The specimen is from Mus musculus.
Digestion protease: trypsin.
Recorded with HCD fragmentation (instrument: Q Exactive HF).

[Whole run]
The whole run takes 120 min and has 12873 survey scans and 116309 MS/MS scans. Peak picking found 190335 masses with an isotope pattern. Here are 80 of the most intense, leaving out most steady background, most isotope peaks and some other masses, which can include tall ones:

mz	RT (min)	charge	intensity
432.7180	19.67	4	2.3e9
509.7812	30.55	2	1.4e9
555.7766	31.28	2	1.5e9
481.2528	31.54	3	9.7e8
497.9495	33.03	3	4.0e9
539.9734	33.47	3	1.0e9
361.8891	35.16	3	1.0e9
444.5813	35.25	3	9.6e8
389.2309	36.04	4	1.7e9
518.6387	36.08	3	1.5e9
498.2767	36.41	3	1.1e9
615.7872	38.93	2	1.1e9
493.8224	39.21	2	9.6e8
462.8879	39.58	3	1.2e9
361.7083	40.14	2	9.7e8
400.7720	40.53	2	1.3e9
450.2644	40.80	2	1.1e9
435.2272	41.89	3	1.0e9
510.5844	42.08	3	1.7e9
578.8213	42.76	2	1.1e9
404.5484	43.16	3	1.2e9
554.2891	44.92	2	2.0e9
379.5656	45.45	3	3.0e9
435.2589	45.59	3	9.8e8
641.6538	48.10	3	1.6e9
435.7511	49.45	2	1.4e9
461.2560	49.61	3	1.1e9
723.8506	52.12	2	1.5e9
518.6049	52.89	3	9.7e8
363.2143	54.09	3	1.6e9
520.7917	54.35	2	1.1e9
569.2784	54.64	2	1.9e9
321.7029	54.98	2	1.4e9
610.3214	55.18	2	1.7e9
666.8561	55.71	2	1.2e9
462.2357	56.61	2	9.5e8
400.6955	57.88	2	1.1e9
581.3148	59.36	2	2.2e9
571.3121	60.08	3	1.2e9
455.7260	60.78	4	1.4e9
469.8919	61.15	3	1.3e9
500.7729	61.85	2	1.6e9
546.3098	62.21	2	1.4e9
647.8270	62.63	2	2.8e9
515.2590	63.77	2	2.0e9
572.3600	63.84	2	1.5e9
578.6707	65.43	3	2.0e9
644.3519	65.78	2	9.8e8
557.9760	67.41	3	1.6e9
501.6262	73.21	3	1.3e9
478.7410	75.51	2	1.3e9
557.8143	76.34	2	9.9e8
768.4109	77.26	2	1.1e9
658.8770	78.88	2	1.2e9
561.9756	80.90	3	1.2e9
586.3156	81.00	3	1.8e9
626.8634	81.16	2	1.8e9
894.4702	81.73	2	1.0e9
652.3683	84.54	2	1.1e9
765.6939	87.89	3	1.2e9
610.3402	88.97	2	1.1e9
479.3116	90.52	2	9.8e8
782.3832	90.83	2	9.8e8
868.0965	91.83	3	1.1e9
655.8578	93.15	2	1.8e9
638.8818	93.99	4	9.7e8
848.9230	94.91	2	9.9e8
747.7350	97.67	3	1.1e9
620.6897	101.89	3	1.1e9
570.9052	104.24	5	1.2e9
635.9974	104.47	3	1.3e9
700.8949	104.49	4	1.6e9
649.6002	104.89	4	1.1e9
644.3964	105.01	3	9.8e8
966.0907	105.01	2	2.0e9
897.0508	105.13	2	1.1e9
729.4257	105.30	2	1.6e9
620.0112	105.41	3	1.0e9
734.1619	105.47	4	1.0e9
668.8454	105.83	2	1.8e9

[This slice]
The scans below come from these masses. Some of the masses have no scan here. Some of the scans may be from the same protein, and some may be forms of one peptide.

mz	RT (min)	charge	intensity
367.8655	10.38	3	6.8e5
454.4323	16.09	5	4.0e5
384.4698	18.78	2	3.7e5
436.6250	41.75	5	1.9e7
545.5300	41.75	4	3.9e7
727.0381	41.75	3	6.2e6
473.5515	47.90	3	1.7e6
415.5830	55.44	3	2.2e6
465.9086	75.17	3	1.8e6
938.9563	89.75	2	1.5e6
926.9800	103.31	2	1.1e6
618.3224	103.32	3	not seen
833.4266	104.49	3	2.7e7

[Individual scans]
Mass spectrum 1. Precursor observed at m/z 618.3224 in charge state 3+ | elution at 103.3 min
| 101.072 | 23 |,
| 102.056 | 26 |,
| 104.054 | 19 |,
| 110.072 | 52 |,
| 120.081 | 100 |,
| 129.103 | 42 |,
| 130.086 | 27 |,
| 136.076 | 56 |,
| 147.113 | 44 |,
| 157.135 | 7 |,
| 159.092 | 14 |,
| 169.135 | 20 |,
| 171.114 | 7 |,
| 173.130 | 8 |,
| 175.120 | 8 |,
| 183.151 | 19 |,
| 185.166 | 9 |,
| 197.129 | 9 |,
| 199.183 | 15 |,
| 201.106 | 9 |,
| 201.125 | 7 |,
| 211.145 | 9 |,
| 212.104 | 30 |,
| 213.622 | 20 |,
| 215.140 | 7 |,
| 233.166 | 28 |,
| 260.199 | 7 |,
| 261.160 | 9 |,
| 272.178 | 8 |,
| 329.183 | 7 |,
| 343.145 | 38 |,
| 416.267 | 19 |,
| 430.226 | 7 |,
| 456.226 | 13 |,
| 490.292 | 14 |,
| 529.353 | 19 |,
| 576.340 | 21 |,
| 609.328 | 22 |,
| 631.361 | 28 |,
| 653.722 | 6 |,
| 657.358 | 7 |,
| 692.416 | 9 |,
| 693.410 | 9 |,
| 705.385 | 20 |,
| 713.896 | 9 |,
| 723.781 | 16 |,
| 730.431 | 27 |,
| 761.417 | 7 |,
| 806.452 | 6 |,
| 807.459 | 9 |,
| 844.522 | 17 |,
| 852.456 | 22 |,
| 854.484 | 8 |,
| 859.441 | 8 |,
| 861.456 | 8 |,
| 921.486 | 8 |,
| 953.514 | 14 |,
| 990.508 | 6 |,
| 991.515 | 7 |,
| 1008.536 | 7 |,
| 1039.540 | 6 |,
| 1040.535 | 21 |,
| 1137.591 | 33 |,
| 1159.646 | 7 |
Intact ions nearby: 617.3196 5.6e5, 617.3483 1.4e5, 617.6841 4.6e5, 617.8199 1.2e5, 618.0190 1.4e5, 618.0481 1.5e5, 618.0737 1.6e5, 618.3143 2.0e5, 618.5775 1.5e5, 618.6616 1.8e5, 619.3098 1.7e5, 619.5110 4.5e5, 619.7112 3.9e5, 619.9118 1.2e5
Assignment: LFPNMLPSTFETQSIK
P(correct): 0.99
Protein: Mitochondrial proton/calcium exchanger protein (Letm1, Q9Z2I0)
Annotated peaks:
| 101.072 | 23 | (imm(Q)),
| 102.056 | 26 | (imm(E)),
| 104.054 | 19 | (imm(M)),
| 110.072 | 52 | (?),
| 120.081 | 100 | (imm(F)),
| 129.103 | 42 | (y1-18),
| 130.086 | 27 | (y1-17),
| 136.076 | 56 | (?),
| 147.113 | 44 | (y1),
| 157.135 | 7 | (?),
| 159.092 | 14 | (?),
| 169.135 | 20 | (?),
| 171.114 | 7 | (?),
| 173.130 | 8 | (?),
| 175.120 | 8 | (?),
| 183.151 | 19 | (?),
| 185.166 | 9 | (?),
| 197.129 | 9 | (?),
| 199.183 | 15 | (?),
| 201.106 | 9 | (?),
| 201.125 | 7 | (?),
| 211.145 | 9 | (?),
| 212.104 | 30 | (?),
| 213.622 | 20 | (?),
| 215.140 | 7 | (?),
| 233.166 | 28 | (a2),
| 260.199 | 7 | (y2),
| 261.160 | 9 | (b2),
| 272.178 | 8 | (?),
| 329.183 | 7 | (internal QSI),
| 343.145 | 38 | (internal PNM),
| 416.267 | 19 | (?),
| 430.226 | 7 | (?),
| 456.226 | 13 | (?),
| 490.292 | 14 | (?),
| 529.353 | 19 | (?),
| 576.340 | 21 | (y5),
| 609.328 | 22 | (?),
| 631.361 | 28 | (?),
| 653.722 | 6 | (?),
| 657.358 | 7 | (?),
| 692.416 | 9 | (?),
| 693.410 | 9 | (?),
| 705.385 | 20 | (y6),
| 713.896 | 9 | (?),
| 723.781 | 16 | (?),
| 730.431 | 27 | (?),
| 761.417 | 7 | (?),
| 806.452 | 6 | (?),
| 807.459 | 9 | (?),
| 844.522 | 17 | (?),
| 852.456 | 22 | (y7),
| 854.484 | 8 | (?),
| 859.441 | 8 | (?),
| 861.456 | 8 | (?),
| 921.486 | 8 | (?),
| 953.514 | 14 | (y8),
| 990.508 | 6 | (?),
| 991.515 | 7 | (?),
| 1008.536 | 7 | (?),
| 1039.540 | 6 | (?),
| 1040.535 | 21 | (y9),
| 1137.591 | 33 | (y10),
| 1159.646 | 7 | (?)

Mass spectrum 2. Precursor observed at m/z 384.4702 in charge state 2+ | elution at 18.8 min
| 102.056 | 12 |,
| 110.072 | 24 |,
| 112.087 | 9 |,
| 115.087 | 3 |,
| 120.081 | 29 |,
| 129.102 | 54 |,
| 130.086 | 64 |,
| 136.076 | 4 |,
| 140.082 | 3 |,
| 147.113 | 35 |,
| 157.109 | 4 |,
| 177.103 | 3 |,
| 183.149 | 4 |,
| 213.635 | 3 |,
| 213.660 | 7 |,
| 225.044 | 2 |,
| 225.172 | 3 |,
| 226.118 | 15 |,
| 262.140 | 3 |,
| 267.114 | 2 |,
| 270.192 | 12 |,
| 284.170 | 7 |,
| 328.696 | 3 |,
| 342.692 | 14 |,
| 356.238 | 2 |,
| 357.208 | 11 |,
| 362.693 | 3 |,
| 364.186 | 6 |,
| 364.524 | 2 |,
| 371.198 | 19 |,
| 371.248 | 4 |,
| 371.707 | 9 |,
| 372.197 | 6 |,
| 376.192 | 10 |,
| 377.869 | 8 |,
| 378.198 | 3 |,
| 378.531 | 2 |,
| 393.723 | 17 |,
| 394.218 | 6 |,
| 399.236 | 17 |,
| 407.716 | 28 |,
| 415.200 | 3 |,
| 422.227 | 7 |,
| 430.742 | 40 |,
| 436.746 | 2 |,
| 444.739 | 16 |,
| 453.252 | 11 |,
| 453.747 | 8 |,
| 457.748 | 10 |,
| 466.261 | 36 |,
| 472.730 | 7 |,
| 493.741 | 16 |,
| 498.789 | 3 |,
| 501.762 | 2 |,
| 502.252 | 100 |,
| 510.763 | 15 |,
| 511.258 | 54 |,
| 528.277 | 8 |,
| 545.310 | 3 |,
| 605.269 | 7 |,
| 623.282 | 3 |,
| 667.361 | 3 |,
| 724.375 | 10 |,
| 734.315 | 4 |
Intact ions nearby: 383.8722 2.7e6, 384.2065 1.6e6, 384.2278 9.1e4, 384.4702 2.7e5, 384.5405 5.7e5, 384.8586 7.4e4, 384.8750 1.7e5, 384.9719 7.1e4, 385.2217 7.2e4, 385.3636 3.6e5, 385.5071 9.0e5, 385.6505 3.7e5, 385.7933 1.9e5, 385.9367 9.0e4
Assignment: no confident match

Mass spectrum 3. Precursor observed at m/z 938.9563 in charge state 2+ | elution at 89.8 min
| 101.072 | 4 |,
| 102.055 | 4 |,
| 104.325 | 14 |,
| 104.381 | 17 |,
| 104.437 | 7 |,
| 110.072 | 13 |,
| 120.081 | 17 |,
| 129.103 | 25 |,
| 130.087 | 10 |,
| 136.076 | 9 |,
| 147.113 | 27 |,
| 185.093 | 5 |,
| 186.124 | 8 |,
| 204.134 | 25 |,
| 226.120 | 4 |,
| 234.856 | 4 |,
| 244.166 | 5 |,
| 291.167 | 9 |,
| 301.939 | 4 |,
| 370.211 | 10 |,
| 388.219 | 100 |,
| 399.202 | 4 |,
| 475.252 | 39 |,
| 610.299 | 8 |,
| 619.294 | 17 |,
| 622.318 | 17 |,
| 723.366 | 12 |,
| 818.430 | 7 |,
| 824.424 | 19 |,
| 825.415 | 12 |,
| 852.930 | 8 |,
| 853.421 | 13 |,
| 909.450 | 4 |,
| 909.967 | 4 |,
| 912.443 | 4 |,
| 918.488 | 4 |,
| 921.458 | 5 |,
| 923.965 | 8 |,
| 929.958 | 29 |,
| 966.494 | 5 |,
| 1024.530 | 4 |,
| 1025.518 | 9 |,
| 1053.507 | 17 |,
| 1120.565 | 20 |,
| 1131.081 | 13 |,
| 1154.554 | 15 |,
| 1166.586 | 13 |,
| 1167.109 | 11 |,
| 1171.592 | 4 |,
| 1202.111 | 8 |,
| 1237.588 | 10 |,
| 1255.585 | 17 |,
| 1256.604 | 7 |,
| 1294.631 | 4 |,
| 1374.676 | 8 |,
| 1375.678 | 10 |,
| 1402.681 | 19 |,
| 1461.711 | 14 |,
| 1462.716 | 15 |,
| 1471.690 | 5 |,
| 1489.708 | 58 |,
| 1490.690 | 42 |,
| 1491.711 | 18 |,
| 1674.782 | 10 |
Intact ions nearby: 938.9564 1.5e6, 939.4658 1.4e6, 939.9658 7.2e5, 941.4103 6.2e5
Assignment: (ac)-AERGYSFSLTTFSPSGK
P(correct): 0.99
Protein: Proteasome subunit alpha type-2 (Psma2, P49722)
Annotated peaks:
| 101.072 | 4 | (?),
| 102.055 | 4 | (imm(E)),
| 104.325 | 14 | (?),
| 104.381 | 17 | (?),
| 104.437 | 7 | (?),
| 110.072 | 13 | (?),
| 120.081 | 17 | (imm(F)),
| 129.103 | 25 | (y1-18),
| 130.087 | 10 | (y1-17),
| 136.076 | 9 | (imm(Y)),
| 147.113 | 27 | (y1),
| 185.093 | 5 | (internal SP),
| 186.124 | 8 | (y2-18),
| 204.134 | 25 | (y2),
| 226.120 | 4 | (?),
| 234.856 | 4 | (?),
| 244.166 | 5 | (?),
| 291.167 | 9 | (y3),
| 301.939 | 4 | (?),
| 370.211 | 10 | (y4-18),
| 388.219 | 100 | (y4),
| 399.202 | 4 | (b3),
| 475.252 | 39 | (y5),
| 610.299 | 8 | (?),
| 619.294 | 17 | (b5),
| 622.318 | 17 | (y6),
| 723.366 | 12 | (y7),
| 818.430 | 7 | (?),
| 824.424 | 19 | (y8),
| 825.415 | 12 | (?),
| 852.930 | 8 | (?),
| 853.421 | 13 | (?),
| 909.450 | 4 | (?),
| 909.967 | 4 | (?),
| 912.443 | 4 | (?),
| 918.488 | 4 | (?),
| 921.458 | 5 | (?),
| 923.965 | 8 | (?),
| 929.958 | 29 | (parent-18^2),
| 966.494 | 5 | (?),
| 1024.530 | 4 | (y10),
| 1025.518 | 9 | (?),
| 1053.507 | 17 | (b9),
| 1120.565 | 20 | (?),
| 1131.081 | 13 | (?),
| 1154.554 | 15 | (b10),
| 1166.586 | 13 | (?),
| 1167.109 | 11 | (?),
| 1171.592 | 4 | (y11),
| 1202.111 | 8 | (?),
| 1237.588 | 10 | (b11-18),
| 1255.585 | 17 | (b11),
| 1256.604 | 7 | (?),
| 1294.631 | 4 | (?),
| 1374.676 | 8 | (a12),
| 1375.678 | 10 | (a12 isotope),
| 1402.681 | 19 | (b12),
| 1461.711 | 14 | (y14-17),
| 1462.716 | 15 | (y14-17 isotope),
| 1471.690 | 5 | (b13-18),
| 1489.708 | 58 | (b13),
| 1490.690 | 42 | (?),
| 1491.711 | 18 | (?),
| 1674.782 | 10 | (?)

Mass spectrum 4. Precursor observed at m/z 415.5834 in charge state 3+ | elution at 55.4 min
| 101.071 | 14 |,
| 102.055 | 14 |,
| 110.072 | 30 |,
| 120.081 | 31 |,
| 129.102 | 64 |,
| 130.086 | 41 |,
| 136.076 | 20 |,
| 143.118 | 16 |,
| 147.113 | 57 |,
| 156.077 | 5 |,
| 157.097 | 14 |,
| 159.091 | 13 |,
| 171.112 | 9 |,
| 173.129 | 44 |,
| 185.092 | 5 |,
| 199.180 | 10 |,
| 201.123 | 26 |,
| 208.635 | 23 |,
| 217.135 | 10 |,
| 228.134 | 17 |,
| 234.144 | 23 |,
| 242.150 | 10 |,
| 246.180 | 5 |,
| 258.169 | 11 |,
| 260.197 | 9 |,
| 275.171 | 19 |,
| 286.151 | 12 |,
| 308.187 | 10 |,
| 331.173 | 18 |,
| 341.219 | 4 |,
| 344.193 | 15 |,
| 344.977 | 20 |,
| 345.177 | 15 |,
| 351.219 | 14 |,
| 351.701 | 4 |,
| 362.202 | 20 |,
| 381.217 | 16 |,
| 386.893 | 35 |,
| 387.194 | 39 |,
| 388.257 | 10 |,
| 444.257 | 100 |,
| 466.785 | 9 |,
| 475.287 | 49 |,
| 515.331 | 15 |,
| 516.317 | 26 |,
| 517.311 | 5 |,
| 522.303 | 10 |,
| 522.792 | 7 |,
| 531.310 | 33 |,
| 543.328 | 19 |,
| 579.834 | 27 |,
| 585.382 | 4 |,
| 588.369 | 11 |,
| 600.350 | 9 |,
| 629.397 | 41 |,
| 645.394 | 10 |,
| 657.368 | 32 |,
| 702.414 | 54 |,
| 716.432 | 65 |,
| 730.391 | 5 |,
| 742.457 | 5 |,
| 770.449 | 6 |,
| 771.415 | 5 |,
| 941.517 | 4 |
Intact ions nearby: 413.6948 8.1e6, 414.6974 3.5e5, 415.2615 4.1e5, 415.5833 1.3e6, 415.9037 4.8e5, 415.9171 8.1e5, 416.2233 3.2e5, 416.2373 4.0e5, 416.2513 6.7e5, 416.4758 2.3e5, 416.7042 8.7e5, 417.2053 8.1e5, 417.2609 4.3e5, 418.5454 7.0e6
Assignment: SRSIVGGLLQSK
P(correct): 0.99
Protein: Nuclear pore complex protein Nup98-Nup96 (Nup98, Q6PFD9)
Annotated peaks:
| 101.071 | 14 | (imm(Q)),
| 102.055 | 14 | (?),
| 110.072 | 30 | (?),
| 120.081 | 31 | (?),
| 129.102 | 64 | (y1-18),
| 130.086 | 41 | (y1-17),
| 136.076 | 20 | (?),
| 143.118 | 16 | (?),
| 147.113 | 57 | (y1),
| 156.077 | 5 | (?),
| 157.097 | 14 | (?),
| 159.091 | 13 | (?),
| 171.112 | 9 | (?),
| 173.129 | 44 | (?),
| 185.092 | 5 | (?),
| 199.180 | 10 | (?),
| 201.123 | 26 | (?),
| 208.635 | 23 | (?),
| 217.135 | 10 | (?),
| 228.134 | 17 | (internal GGL),
| 234.144 | 23 | (y2),
| 242.150 | 10 | (?),
| 246.180 | 5 | (?),
| 258.169 | 11 | (?),
| 260.197 | 9 | (?),
| 275.171 | 19 | (?),
| 286.151 | 12 | (?),
| 308.187 | 10 | (?),
| 331.173 | 18 | (b3),
| 341.219 | 4 | (internal GGLL),
| 344.193 | 15 | (y3-18),
| 344.977 | 20 | (?),
| 345.177 | 15 | (y3-17),
| 351.219 | 14 | (?),
| 351.701 | 4 | (?),
| 362.202 | 20 | (y3),
| 381.217 | 16 | (?),
| 386.893 | 35 | (?),
| 387.194 | 39 | (?),
| 388.257 | 10 | (?),
| 444.257 | 100 | (b4),
| 466.785 | 9 | (?),
| 475.287 | 49 | (y4),
| 515.331 | 15 | (a5),
| 516.317 | 26 | (?),
| 517.311 | 5 | (?),
| 522.303 | 10 | (?),
| 522.792 | 7 | (?),
| 531.310 | 33 | (?),
| 543.328 | 19 | (b5),
| 579.834 | 27 | (?),
| 585.382 | 4 | (?),
| 588.369 | 11 | (y5),
| 600.350 | 9 | (b6),
| 629.397 | 41 | (?),
| 645.394 | 10 | (y6),
| 657.368 | 32 | (b7),
| 702.414 | 54 | (y7),
| 716.432 | 65 | (?),
| 730.391 | 5 | (?),
| 742.457 | 5 | (a8),
| 770.449 | 6 | (b8),
| 771.415 | 5 | (?),
| 941.517 | 4 | (?)
Likely also present: SPERFLQLGAK (3+), giving 185.092 is b2, 275.171 is y3, 388.257 is y4, 516.317 is y5, 629.397 is y6, 730.391 is b6

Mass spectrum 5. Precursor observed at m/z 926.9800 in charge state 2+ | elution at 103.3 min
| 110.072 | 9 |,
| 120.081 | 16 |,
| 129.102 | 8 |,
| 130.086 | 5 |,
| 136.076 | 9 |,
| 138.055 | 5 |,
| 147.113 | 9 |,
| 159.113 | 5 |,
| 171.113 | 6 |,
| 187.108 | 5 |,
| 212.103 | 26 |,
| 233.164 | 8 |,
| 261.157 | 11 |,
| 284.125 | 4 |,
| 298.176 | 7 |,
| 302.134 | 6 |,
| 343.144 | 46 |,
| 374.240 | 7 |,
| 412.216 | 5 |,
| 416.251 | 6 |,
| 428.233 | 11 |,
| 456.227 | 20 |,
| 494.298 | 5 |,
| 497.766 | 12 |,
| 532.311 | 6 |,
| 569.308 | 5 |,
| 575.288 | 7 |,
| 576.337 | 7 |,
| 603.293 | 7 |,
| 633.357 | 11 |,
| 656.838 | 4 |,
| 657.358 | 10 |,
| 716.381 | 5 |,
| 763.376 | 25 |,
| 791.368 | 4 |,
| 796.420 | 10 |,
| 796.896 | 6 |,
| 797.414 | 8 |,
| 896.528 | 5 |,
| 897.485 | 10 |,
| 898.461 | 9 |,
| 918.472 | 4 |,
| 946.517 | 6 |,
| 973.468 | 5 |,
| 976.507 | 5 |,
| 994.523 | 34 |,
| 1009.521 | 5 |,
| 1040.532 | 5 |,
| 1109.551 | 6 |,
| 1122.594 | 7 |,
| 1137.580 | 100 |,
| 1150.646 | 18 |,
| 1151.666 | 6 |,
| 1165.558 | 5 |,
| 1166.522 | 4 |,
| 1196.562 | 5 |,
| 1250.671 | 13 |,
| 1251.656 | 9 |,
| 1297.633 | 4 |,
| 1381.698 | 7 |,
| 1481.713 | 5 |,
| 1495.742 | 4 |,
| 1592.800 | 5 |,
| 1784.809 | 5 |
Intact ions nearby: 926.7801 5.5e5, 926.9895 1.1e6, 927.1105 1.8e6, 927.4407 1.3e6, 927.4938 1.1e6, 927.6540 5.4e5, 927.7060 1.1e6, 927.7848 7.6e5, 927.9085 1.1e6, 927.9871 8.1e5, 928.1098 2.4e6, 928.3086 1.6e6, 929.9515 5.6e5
Same neutral mass as scan 1, at another charge and at about the same time. Recurring here: that scan's b2, y1, y5, y9 and y10.
Assignment: LFPNMLPSTFETQSIK
P(correct): 0.99
Protein: Mitochondrial proton/calcium exchanger protein (Letm1, Q9Z2I0)
Annotated peaks:
| 110.072 | 9 | (?),
| 120.081 | 16 | (imm(F)),
| 129.102 | 8 | (y1-18),
| 130.086 | 5 | (y1-17),
| 136.076 | 9 | (?),
| 138.055 | 5 | (?),
| 147.113 | 9 | (y1),
| 159.113 | 5 | (?),
| 171.113 | 6 | (?),
| 187.108 | 5 | (?),
| 212.103 | 26 | (?),
| 233.164 | 8 | (a2),
| 261.157 | 11 | (b2),
| 284.125 | 4 | (?),
| 298.176 | 7 | (internal LPS),
| 302.134 | 6 | (?),
| 343.144 | 46 | (internal PNM),
| 374.240 | 7 | (?),
| 412.216 | 5 | (?),
| 416.251 | 6 | (?),
| 428.233 | 11 | (?),
| 456.227 | 20 | (internal PNML),
| 494.298 | 5 | (?),
| 497.766 | 12 | (?),
| 532.311 | 6 | (?),
| 569.308 | 5 | (?),
| 575.288 | 7 | (?),
| 576.337 | 7 | (y5),
| 603.293 | 7 | (b5),
| 633.357 | 11 | (?),
| 656.838 | 4 | (?),
| 657.358 | 10 | (?),
| 716.381 | 5 | (b6),
| 763.376 | 25 | (?),
| 791.368 | 4 | (?),
| 796.420 | 10 | (b7-17),
| 796.896 | 6 | (y14^2),
| 797.414 | 8 | (?),
| 896.528 | 5 | (?),
| 897.485 | 10 | (?),
| 898.461 | 9 | (?),
| 918.472 | 4 | (parent-17^2),
| 946.517 | 6 | (?),
| 973.468 | 5 | (?),
| 976.507 | 5 | (?),
| 994.523 | 34 | (?),
| 1009.521 | 5 | (?),
| 1040.532 | 5 | (y9),
| 1109.551 | 6 | (?),
| 1122.594 | 7 | (?),
| 1137.580 | 100 | (y10),
| 1150.646 | 18 | (?),
| 1151.666 | 6 | (?),
| 1165.558 | 5 | (?),
| 1166.522 | 4 | (?),
| 1196.562 | 5 | (?),
| 1250.671 | 13 | (y11),
| 1251.656 | 9 | (?),
| 1297.633 | 4 | (?),
| 1381.698 | 7 | (y12),
| 1481.713 | 5 | (?),
| 1495.742 | 4 | (y13),
| 1592.800 | 5 | (y14),
| 1784.809 | 5 | (?)
Likely also present: VSDFGLSRFLEDDTSDPTYTSALGGK (3+), giving 187.108 is b2, 302.134 is b3, 374.240 is y4, 532.311 is y6, 633.357 is y7, 994.523 is y10, 1109.551 is y11, 1122.594 is b10, 1297.633 is y13, 1784.809 is b16

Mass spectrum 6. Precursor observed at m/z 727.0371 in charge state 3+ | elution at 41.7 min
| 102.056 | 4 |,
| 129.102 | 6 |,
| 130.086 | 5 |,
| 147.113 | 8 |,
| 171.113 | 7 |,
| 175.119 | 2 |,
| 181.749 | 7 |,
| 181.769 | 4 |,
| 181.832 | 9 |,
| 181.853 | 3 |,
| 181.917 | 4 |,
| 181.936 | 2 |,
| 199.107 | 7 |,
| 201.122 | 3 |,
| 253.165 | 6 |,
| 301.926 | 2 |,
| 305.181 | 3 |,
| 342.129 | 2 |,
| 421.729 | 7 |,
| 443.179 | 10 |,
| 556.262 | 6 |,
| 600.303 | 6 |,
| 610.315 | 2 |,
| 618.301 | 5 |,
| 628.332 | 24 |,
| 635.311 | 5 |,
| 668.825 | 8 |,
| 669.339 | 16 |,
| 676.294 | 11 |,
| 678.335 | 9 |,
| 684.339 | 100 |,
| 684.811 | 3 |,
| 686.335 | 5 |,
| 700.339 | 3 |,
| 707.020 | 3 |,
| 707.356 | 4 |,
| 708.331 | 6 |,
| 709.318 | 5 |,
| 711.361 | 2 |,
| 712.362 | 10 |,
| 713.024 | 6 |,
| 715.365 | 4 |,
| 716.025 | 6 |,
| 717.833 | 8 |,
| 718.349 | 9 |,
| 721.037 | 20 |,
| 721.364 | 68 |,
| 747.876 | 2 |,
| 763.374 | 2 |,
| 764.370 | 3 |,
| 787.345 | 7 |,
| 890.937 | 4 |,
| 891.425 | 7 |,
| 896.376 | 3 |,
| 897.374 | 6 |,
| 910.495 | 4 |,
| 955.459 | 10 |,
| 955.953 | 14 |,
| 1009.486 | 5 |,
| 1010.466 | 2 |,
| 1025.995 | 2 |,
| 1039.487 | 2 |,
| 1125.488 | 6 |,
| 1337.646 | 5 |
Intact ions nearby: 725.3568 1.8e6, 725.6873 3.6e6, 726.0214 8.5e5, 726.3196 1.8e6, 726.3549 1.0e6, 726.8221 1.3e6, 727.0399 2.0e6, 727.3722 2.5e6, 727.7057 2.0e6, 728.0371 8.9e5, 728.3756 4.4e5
Assignment: IRETGERPSNEEIMRFSK
P(correct): 0.90
Protein: Mitochondrial proton/calcium exchanger protein (Letm1, Q9Z2I0)
Annotated peaks:
| 102.056 | 4 | (imm(E)),
| 129.102 | 6 | (y1-18),
| 130.086 | 5 | (y1-17),
| 147.113 | 8 | (y1),
| 171.113 | 7 | (?),
| 175.119 | 2 | (?),
| 181.749 | 7 | (?),
| 181.769 | 4 | (?),
| 181.832 | 9 | (?),
| 181.853 | 3 | (?),
| 181.917 | 4 | (?),
| 181.936 | 2 | (?),
| 199.107 | 7 | (?),
| 201.122 | 3 | (?),
| 253.165 | 6 | (b2-17),
| 301.926 | 2 | (?),
| 305.181 | 3 | (?),
| 342.129 | 2 | (?),
| 421.729 | 7 | (b7^2),
| 443.179 | 10 | (?),
| 556.262 | 6 | (?),
| 600.303 | 6 | (?),
| 610.315 | 2 | (?),
| 618.301 | 5 | (?),
| 628.332 | 24 | (?),
| 635.311 | 5 | (b11^2),
| 668.825 | 8 | (?),
| 669.339 | 16 | (y11^2),
| 676.294 | 11 | (?),
| 678.335 | 9 | (?),
| 684.339 | 100 | (?),
| 684.811 | 3 | (?),
| 686.335 | 5 | (b6),
| 700.339 | 3 | (?),
| 707.020 | 3 | (?),
| 707.356 | 4 | (?),
| 708.331 | 6 | (?),
| 709.318 | 5 | (?),
| 711.361 | 2 | (?),
| 712.362 | 10 | (?),
| 713.024 | 6 | (?),
| 715.365 | 4 | (?),
| 716.025 | 6 | (?),
| 717.833 | 8 | (?),
| 718.349 | 9 | (?),
| 721.037 | 20 | (parent-18^3),
| 721.364 | 68 | (parent-17^3),
| 747.876 | 2 | (b13-17^2),
| 763.374 | 2 | (?),
| 764.370 | 3 | (?),
| 787.345 | 7 | (?),
| 890.937 | 4 | (y15^2),
| 891.425 | 7 | (b15-17^2),
| 896.376 | 3 | (?),
| 897.374 | 6 | (?),
| 910.495 | 4 | (y7),
| 955.459 | 10 | (y16^2),
| 955.953 | 14 | (y16^2 isotope),
| 1009.486 | 5 | (b9-17),
| 1010.466 | 2 | (?),
| 1025.995 | 2 | (?),
| 1039.487 | 2 | (?),
| 1125.488 | 6 | (?),
| 1337.646 | 5 | (y11)

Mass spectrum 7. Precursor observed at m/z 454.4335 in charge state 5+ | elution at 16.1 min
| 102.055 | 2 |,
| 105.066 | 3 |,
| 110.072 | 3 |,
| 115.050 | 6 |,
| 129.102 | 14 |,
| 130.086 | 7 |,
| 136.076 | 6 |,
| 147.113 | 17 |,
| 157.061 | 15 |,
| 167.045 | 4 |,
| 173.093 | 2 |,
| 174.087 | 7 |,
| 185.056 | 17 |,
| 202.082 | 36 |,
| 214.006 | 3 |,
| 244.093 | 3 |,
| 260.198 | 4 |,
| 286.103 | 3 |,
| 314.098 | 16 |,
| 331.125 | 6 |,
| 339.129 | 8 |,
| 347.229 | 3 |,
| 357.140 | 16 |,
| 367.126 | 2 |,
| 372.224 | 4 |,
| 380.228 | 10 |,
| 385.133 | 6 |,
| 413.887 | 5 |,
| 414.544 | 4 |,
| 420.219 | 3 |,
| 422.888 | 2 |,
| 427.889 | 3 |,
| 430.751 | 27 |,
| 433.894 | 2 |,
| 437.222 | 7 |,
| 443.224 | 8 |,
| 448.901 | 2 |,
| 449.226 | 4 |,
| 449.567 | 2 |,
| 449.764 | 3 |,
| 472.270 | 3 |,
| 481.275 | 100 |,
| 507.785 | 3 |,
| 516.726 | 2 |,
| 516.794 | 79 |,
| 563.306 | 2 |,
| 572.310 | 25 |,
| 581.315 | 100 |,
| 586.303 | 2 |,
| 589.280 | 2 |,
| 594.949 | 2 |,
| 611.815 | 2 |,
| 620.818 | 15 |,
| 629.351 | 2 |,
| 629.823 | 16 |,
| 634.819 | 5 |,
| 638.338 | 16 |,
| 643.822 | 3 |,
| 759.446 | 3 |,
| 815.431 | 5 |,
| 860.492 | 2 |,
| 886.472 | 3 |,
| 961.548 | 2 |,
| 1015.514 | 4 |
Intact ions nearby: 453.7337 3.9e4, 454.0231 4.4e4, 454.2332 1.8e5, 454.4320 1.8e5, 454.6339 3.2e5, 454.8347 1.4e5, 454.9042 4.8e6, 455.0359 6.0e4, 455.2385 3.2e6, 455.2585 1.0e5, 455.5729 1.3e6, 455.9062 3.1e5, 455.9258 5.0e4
Assignment: unassigned

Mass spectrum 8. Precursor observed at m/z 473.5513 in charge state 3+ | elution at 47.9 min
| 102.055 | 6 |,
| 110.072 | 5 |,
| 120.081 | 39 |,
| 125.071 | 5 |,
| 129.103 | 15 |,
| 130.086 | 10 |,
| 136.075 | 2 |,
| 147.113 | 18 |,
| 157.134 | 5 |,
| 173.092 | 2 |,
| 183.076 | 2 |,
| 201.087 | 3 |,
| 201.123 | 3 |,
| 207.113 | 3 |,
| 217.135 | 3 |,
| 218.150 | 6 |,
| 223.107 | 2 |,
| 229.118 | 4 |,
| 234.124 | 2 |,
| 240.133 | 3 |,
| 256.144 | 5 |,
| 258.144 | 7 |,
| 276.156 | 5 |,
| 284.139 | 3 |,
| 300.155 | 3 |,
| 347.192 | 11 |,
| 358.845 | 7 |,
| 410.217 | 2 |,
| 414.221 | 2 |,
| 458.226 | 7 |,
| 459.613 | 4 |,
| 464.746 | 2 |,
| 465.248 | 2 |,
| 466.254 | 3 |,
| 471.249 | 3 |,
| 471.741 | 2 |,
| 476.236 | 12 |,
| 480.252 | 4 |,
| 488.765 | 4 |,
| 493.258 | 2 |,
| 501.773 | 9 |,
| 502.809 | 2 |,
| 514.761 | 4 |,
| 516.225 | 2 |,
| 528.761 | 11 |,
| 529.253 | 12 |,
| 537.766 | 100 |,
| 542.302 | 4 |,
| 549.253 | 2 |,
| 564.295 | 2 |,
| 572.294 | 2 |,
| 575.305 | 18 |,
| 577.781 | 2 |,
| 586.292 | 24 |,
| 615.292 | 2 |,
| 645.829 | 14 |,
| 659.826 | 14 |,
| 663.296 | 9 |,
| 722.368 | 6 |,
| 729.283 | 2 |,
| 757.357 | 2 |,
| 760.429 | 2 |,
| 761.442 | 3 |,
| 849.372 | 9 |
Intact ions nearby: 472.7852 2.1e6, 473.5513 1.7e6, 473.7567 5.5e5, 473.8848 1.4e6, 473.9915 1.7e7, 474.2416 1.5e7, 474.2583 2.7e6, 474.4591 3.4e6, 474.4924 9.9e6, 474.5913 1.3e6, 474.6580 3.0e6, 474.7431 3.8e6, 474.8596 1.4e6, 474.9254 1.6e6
Assignment: NFDQEGLVEHCK
P(correct): 0.90
Protein: E3 ubiquitin-protein ligase RNF114 (Rnf114, Q9ET26)
Annotated peaks:
| 102.055 | 6 | (imm(E)),
| 110.072 | 5 | (imm(H)),
| 120.081 | 39 | (imm(F)),
| 125.071 | 5 | (?),
| 129.103 | 15 | (y1-18),
| 130.086 | 10 | (y1-17),
| 136.075 | 2 | (?),
| 147.113 | 18 | (y1),
| 157.134 | 5 | (?),
| 173.092 | 2 | (?),
| 183.076 | 2 | (?),
| 201.087 | 3 | (?),
| 201.123 | 3 | (?),
| 207.113 | 3 | (?),
| 217.135 | 3 | (?),
| 218.150 | 6 | (?),
| 223.107 | 2 | (?),
| 229.118 | 4 | (?),
| 234.124 | 2 | (a2),
| 240.133 | 3 | (?),
| 256.144 | 5 | (?),
| 258.144 | 7 | (?),
| 276.156 | 5 | (?),
| 284.139 | 3 | (?),
| 300.155 | 3 | (?),
| 347.192 | 11 | (?),
| 358.845 | 7 | (?),
| 410.217 | 2 | (?),
| 414.221 | 2 | (?),
| 458.226 | 7 | (?),
| 459.613 | 4 | (?),
| 464.746 | 2 | (?),
| 465.248 | 2 | (?),
| 466.254 | 3 | (?),
| 471.249 | 3 | (?),
| 471.741 | 2 | (?),
| 476.236 | 12 | (?),
| 480.252 | 4 | (?),
| 488.765 | 4 | (?),
| 493.258 | 2 | (?),
| 501.773 | 9 | (?),
| 502.809 | 2 | (?),
| 514.761 | 4 | (?),
| 516.225 | 2 | (y4),
| 528.761 | 11 | (?),
| 529.253 | 12 | (?),
| 537.766 | 100 | (?),
| 542.302 | 4 | (?),
| 549.253 | 2 | (?),
| 564.295 | 2 | (?),
| 572.294 | 2 | (?),
| 575.305 | 18 | (?),
| 577.781 | 2 | (?),
| 586.292 | 24 | (?),
| 615.292 | 2 | (y5),
| 645.829 | 14 | (?),
| 659.826 | 14 | (?),
| 663.296 | 9 | (?),
| 722.368 | 6 | (?),
| 729.283 | 2 | (?),
| 757.357 | 2 | (?),
| 760.429 | 2 | (?),
| 761.442 | 3 | (?),
| 849.372 | 9 | (?)
Likely also present: RFHGRAFSDPFVEAEK (4+), giving 276.156 is y2, 347.192 is y3, 476.236 is y4, 575.305 is y5, 722.368 is y6

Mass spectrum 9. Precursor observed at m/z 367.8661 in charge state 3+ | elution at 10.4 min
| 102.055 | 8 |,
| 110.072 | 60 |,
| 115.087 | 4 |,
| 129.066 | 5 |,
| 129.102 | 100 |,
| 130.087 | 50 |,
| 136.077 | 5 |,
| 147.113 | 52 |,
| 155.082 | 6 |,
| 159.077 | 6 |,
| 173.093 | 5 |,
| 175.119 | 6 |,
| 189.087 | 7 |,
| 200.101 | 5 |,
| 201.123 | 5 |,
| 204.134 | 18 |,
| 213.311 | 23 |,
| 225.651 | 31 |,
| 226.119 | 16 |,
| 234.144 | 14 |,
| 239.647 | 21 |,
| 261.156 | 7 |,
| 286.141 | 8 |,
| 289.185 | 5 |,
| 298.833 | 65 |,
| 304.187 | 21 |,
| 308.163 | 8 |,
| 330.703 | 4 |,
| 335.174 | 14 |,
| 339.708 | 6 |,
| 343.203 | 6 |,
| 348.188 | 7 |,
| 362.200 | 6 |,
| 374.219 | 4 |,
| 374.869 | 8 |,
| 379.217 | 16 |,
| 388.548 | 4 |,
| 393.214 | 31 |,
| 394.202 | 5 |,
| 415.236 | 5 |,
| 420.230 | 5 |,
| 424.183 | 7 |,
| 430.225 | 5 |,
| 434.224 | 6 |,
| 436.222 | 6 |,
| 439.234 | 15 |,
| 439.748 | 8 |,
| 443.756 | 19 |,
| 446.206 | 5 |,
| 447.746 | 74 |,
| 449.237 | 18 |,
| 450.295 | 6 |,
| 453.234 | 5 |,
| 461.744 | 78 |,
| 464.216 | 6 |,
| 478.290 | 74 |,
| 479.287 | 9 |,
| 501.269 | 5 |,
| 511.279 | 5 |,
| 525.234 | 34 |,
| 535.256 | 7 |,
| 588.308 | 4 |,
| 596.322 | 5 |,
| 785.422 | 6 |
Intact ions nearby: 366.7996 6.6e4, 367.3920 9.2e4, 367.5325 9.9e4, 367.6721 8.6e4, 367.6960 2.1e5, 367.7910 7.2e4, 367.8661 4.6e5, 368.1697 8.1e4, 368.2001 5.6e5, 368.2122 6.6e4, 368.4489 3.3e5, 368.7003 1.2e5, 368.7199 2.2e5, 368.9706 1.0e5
Assignment: IRAHVTSCSK
P(correct): 0.95
Protein: E3 ubiquitin-protein ligase RNF114 (Rnf114, Q9ET26)
Annotated peaks:
| 102.055 | 8 | (?),
| 110.072 | 60 | (imm(H)),
| 115.087 | 4 | (?),
| 129.066 | 5 | (?),
| 129.102 | 100 | (y1-18),
| 130.087 | 50 | (y1-17),
| 136.077 | 5 | (?),
| 147.113 | 52 | (y1),
| 155.082 | 6 | (?),
| 159.077 | 6 | (?),
| 173.093 | 5 | (?),
| 175.119 | 6 | (?),
| 189.087 | 7 | (?),
| 200.101 | 5 | (?),
| 201.123 | 5 | (?),
| 204.134 | 18 | (?),
| 213.311 | 23 | (?),
| 225.651 | 31 | (?),
| 226.119 | 16 | (?),
| 234.144 | 14 | (y2),
| 239.647 | 21 | (b4^2),
| 261.156 | 7 | (?),
| 286.141 | 8 | (?),
| 289.185 | 5 | (b5^2),
| 298.833 | 65 | (?),
| 304.187 | 21 | (?),
| 308.163 | 8 | (?),
| 330.703 | 4 | (b6-18^2),
| 335.174 | 14 | (?),
| 339.708 | 6 | (b6^2),
| 343.203 | 6 | (?),
| 348.188 | 7 | (?),
| 362.200 | 6 | (?),
| 374.219 | 4 | (b7-18^2),
| 374.869 | 8 | (?),
| 379.217 | 16 | (?),
| 388.548 | 4 | (?),
| 393.214 | 31 | (?),
| 394.202 | 5 | (?),
| 415.236 | 5 | (?),
| 420.230 | 5 | (?),
| 424.183 | 7 | (y4),
| 430.225 | 5 | (?),
| 434.224 | 6 | (?),
| 436.222 | 6 | (?),
| 439.234 | 15 | (?),
| 439.748 | 8 | (?),
| 443.756 | 19 | (?),
| 446.206 | 5 | (?),
| 447.746 | 74 | (?),
| 449.237 | 18 | (?),
| 450.295 | 6 | (a4),
| 453.234 | 5 | (?),
| 461.744 | 78 | (?),
| 464.216 | 6 | (?),
| 478.290 | 74 | (b4),
| 479.287 | 9 | (?),
| 501.269 | 5 | (?),
| 511.279 | 5 | (?),
| 525.234 | 34 | (y5),
| 535.256 | 7 | (?),
| 588.308 | 4 | (?),
| 596.322 | 5 | (?),
| 785.422 | 6 | (?)

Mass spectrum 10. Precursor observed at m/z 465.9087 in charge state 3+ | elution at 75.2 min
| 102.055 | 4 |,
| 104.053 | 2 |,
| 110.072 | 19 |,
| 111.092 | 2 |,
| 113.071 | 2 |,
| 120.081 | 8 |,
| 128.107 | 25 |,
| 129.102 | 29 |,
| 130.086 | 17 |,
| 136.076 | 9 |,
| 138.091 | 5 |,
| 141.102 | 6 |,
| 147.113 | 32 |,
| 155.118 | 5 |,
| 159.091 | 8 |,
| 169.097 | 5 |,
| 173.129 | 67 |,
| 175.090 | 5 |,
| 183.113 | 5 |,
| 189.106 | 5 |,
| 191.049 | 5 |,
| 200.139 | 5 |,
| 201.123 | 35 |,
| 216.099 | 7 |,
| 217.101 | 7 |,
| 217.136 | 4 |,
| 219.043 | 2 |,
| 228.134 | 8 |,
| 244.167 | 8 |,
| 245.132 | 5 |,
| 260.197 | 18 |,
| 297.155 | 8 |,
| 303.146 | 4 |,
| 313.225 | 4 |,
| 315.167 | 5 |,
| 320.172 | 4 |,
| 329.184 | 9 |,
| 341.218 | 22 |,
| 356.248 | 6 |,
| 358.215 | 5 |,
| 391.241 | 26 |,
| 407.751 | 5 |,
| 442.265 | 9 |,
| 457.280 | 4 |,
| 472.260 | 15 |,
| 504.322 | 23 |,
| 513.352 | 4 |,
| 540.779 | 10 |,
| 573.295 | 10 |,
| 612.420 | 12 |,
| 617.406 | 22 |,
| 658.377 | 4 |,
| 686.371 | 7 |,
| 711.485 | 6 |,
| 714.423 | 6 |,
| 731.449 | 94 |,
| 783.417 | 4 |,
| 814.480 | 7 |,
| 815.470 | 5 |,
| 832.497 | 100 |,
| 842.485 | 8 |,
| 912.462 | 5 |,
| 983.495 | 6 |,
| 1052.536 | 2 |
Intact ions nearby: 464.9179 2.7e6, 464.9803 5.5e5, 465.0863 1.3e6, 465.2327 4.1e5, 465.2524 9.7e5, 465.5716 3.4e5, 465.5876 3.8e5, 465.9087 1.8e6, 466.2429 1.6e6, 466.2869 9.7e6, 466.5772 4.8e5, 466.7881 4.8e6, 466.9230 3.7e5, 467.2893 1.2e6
Assignment: LCVPAEWIHEAK
P(correct): 0.99
Protein: Nuclear pore complex protein Nup98-Nup96 (Nup98, Q6PFD9)
Annotated peaks:
| 102.055 | 4 | (imm(E)),
| 104.053 | 2 | (?),
| 110.072 | 19 | (imm(H)),
| 111.092 | 2 | (?),
| 113.071 | 2 | (?),
| 120.081 | 8 | (?),
| 128.107 | 25 | (?),
| 129.102 | 29 | (y1-18),
| 130.086 | 17 | (y1-17),
| 136.076 | 9 | (?),
| 138.091 | 5 | (?),
| 141.102 | 6 | (?),
| 147.113 | 32 | (y1),
| 155.118 | 5 | (?),
| 159.091 | 8 | (imm(W)),
| 169.097 | 5 | (?),
| 173.129 | 67 | (?),
| 175.090 | 5 | (?),
| 183.113 | 5 | (?),
| 189.106 | 5 | (a2),
| 191.049 | 5 | (?),
| 200.139 | 5 | (y2-18),
| 201.123 | 35 | (y2-17),
| 216.099 | 7 | (?),
| 217.101 | 7 | (b2),
| 217.136 | 4 | (?),
| 219.043 | 2 | (?),
| 228.134 | 8 | (?),
| 244.167 | 8 | (?),
| 245.132 | 5 | (?),
| 260.197 | 18 | (?),
| 297.155 | 8 | (?),
| 303.146 | 4 | (?),
| 313.225 | 4 | (?),
| 315.167 | 5 | (?),
| 320.172 | 4 | (?),
| 329.184 | 9 | (y3-18),
| 341.218 | 22 | (?),
| 356.248 | 6 | (?),
| 358.215 | 5 | (?),
| 391.241 | 26 | (?),
| 407.751 | 5 | (?),
| 442.265 | 9 | (?),
| 457.280 | 4 | (?),
| 472.260 | 15 | (?),
| 504.322 | 23 | (?),
| 513.352 | 4 | (?),
| 540.779 | 10 | (y9^2),
| 573.295 | 10 | (?),
| 612.420 | 12 | (?),
| 617.406 | 22 | (?),
| 658.377 | 4 | (?),
| 686.371 | 7 | (?),
| 711.485 | 6 | (?),
| 714.423 | 6 | (?),
| 731.449 | 94 | (?),
| 783.417 | 4 | (y6),
| 814.480 | 7 | (?),
| 815.470 | 5 | (?),
| 832.497 | 100 | (?),
| 842.485 | 8 | (?),
| 912.462 | 5 | (b8),
| 983.495 | 6 | (y8),
| 1052.536 | 2 | (?)

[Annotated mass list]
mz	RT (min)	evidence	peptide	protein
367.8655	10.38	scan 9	IRAHVTSCSK	Rnf114
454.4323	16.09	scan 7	unlabelled	-
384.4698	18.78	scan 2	unlabelled	-
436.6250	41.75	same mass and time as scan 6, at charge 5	IRETGERPSNEEIMRFSK	Letm1
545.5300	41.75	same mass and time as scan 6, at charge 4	IRETGERPSNEEIMRFSK	Letm1
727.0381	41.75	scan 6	IRETGERPSNEEIMRFSK	Letm1
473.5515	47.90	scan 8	NFDQEGLVEHCK	Rnf114
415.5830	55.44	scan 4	SRSIVGGLLQSK	Nup98
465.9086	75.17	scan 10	LCVPAEWIHEAK	Nup98
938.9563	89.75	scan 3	(ac)-AERGYSFSLTTFSPSGK	Psma2
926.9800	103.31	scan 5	LFPNMLPSTFETQSIK	Letm1
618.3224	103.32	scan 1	LFPNMLPSTFETQSIK	Letm1
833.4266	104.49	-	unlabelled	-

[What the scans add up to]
- Scans 1, 5 and 6: 2 peptides of Mitochondrial proton/calcium exchanger protein (Letm1, Q9Z2I0). These scans cover residues 230-245 and 292-309 of its 738 residues.
- Scans 4 and 10: 2 peptides of Nuclear pore complex protein Nup98-Nup96 (Nup98, Q6PFD9). These scans cover residues 1040-1051 and 1608-1619 of its 1816 residues.
- Scans 8 and 9: 2 peptides of E3 ubiquitin-protein ligase RNF114 (Rnf114, Q9ET26). These scans cover residues 104-113 and 151-162 of its 229 residues.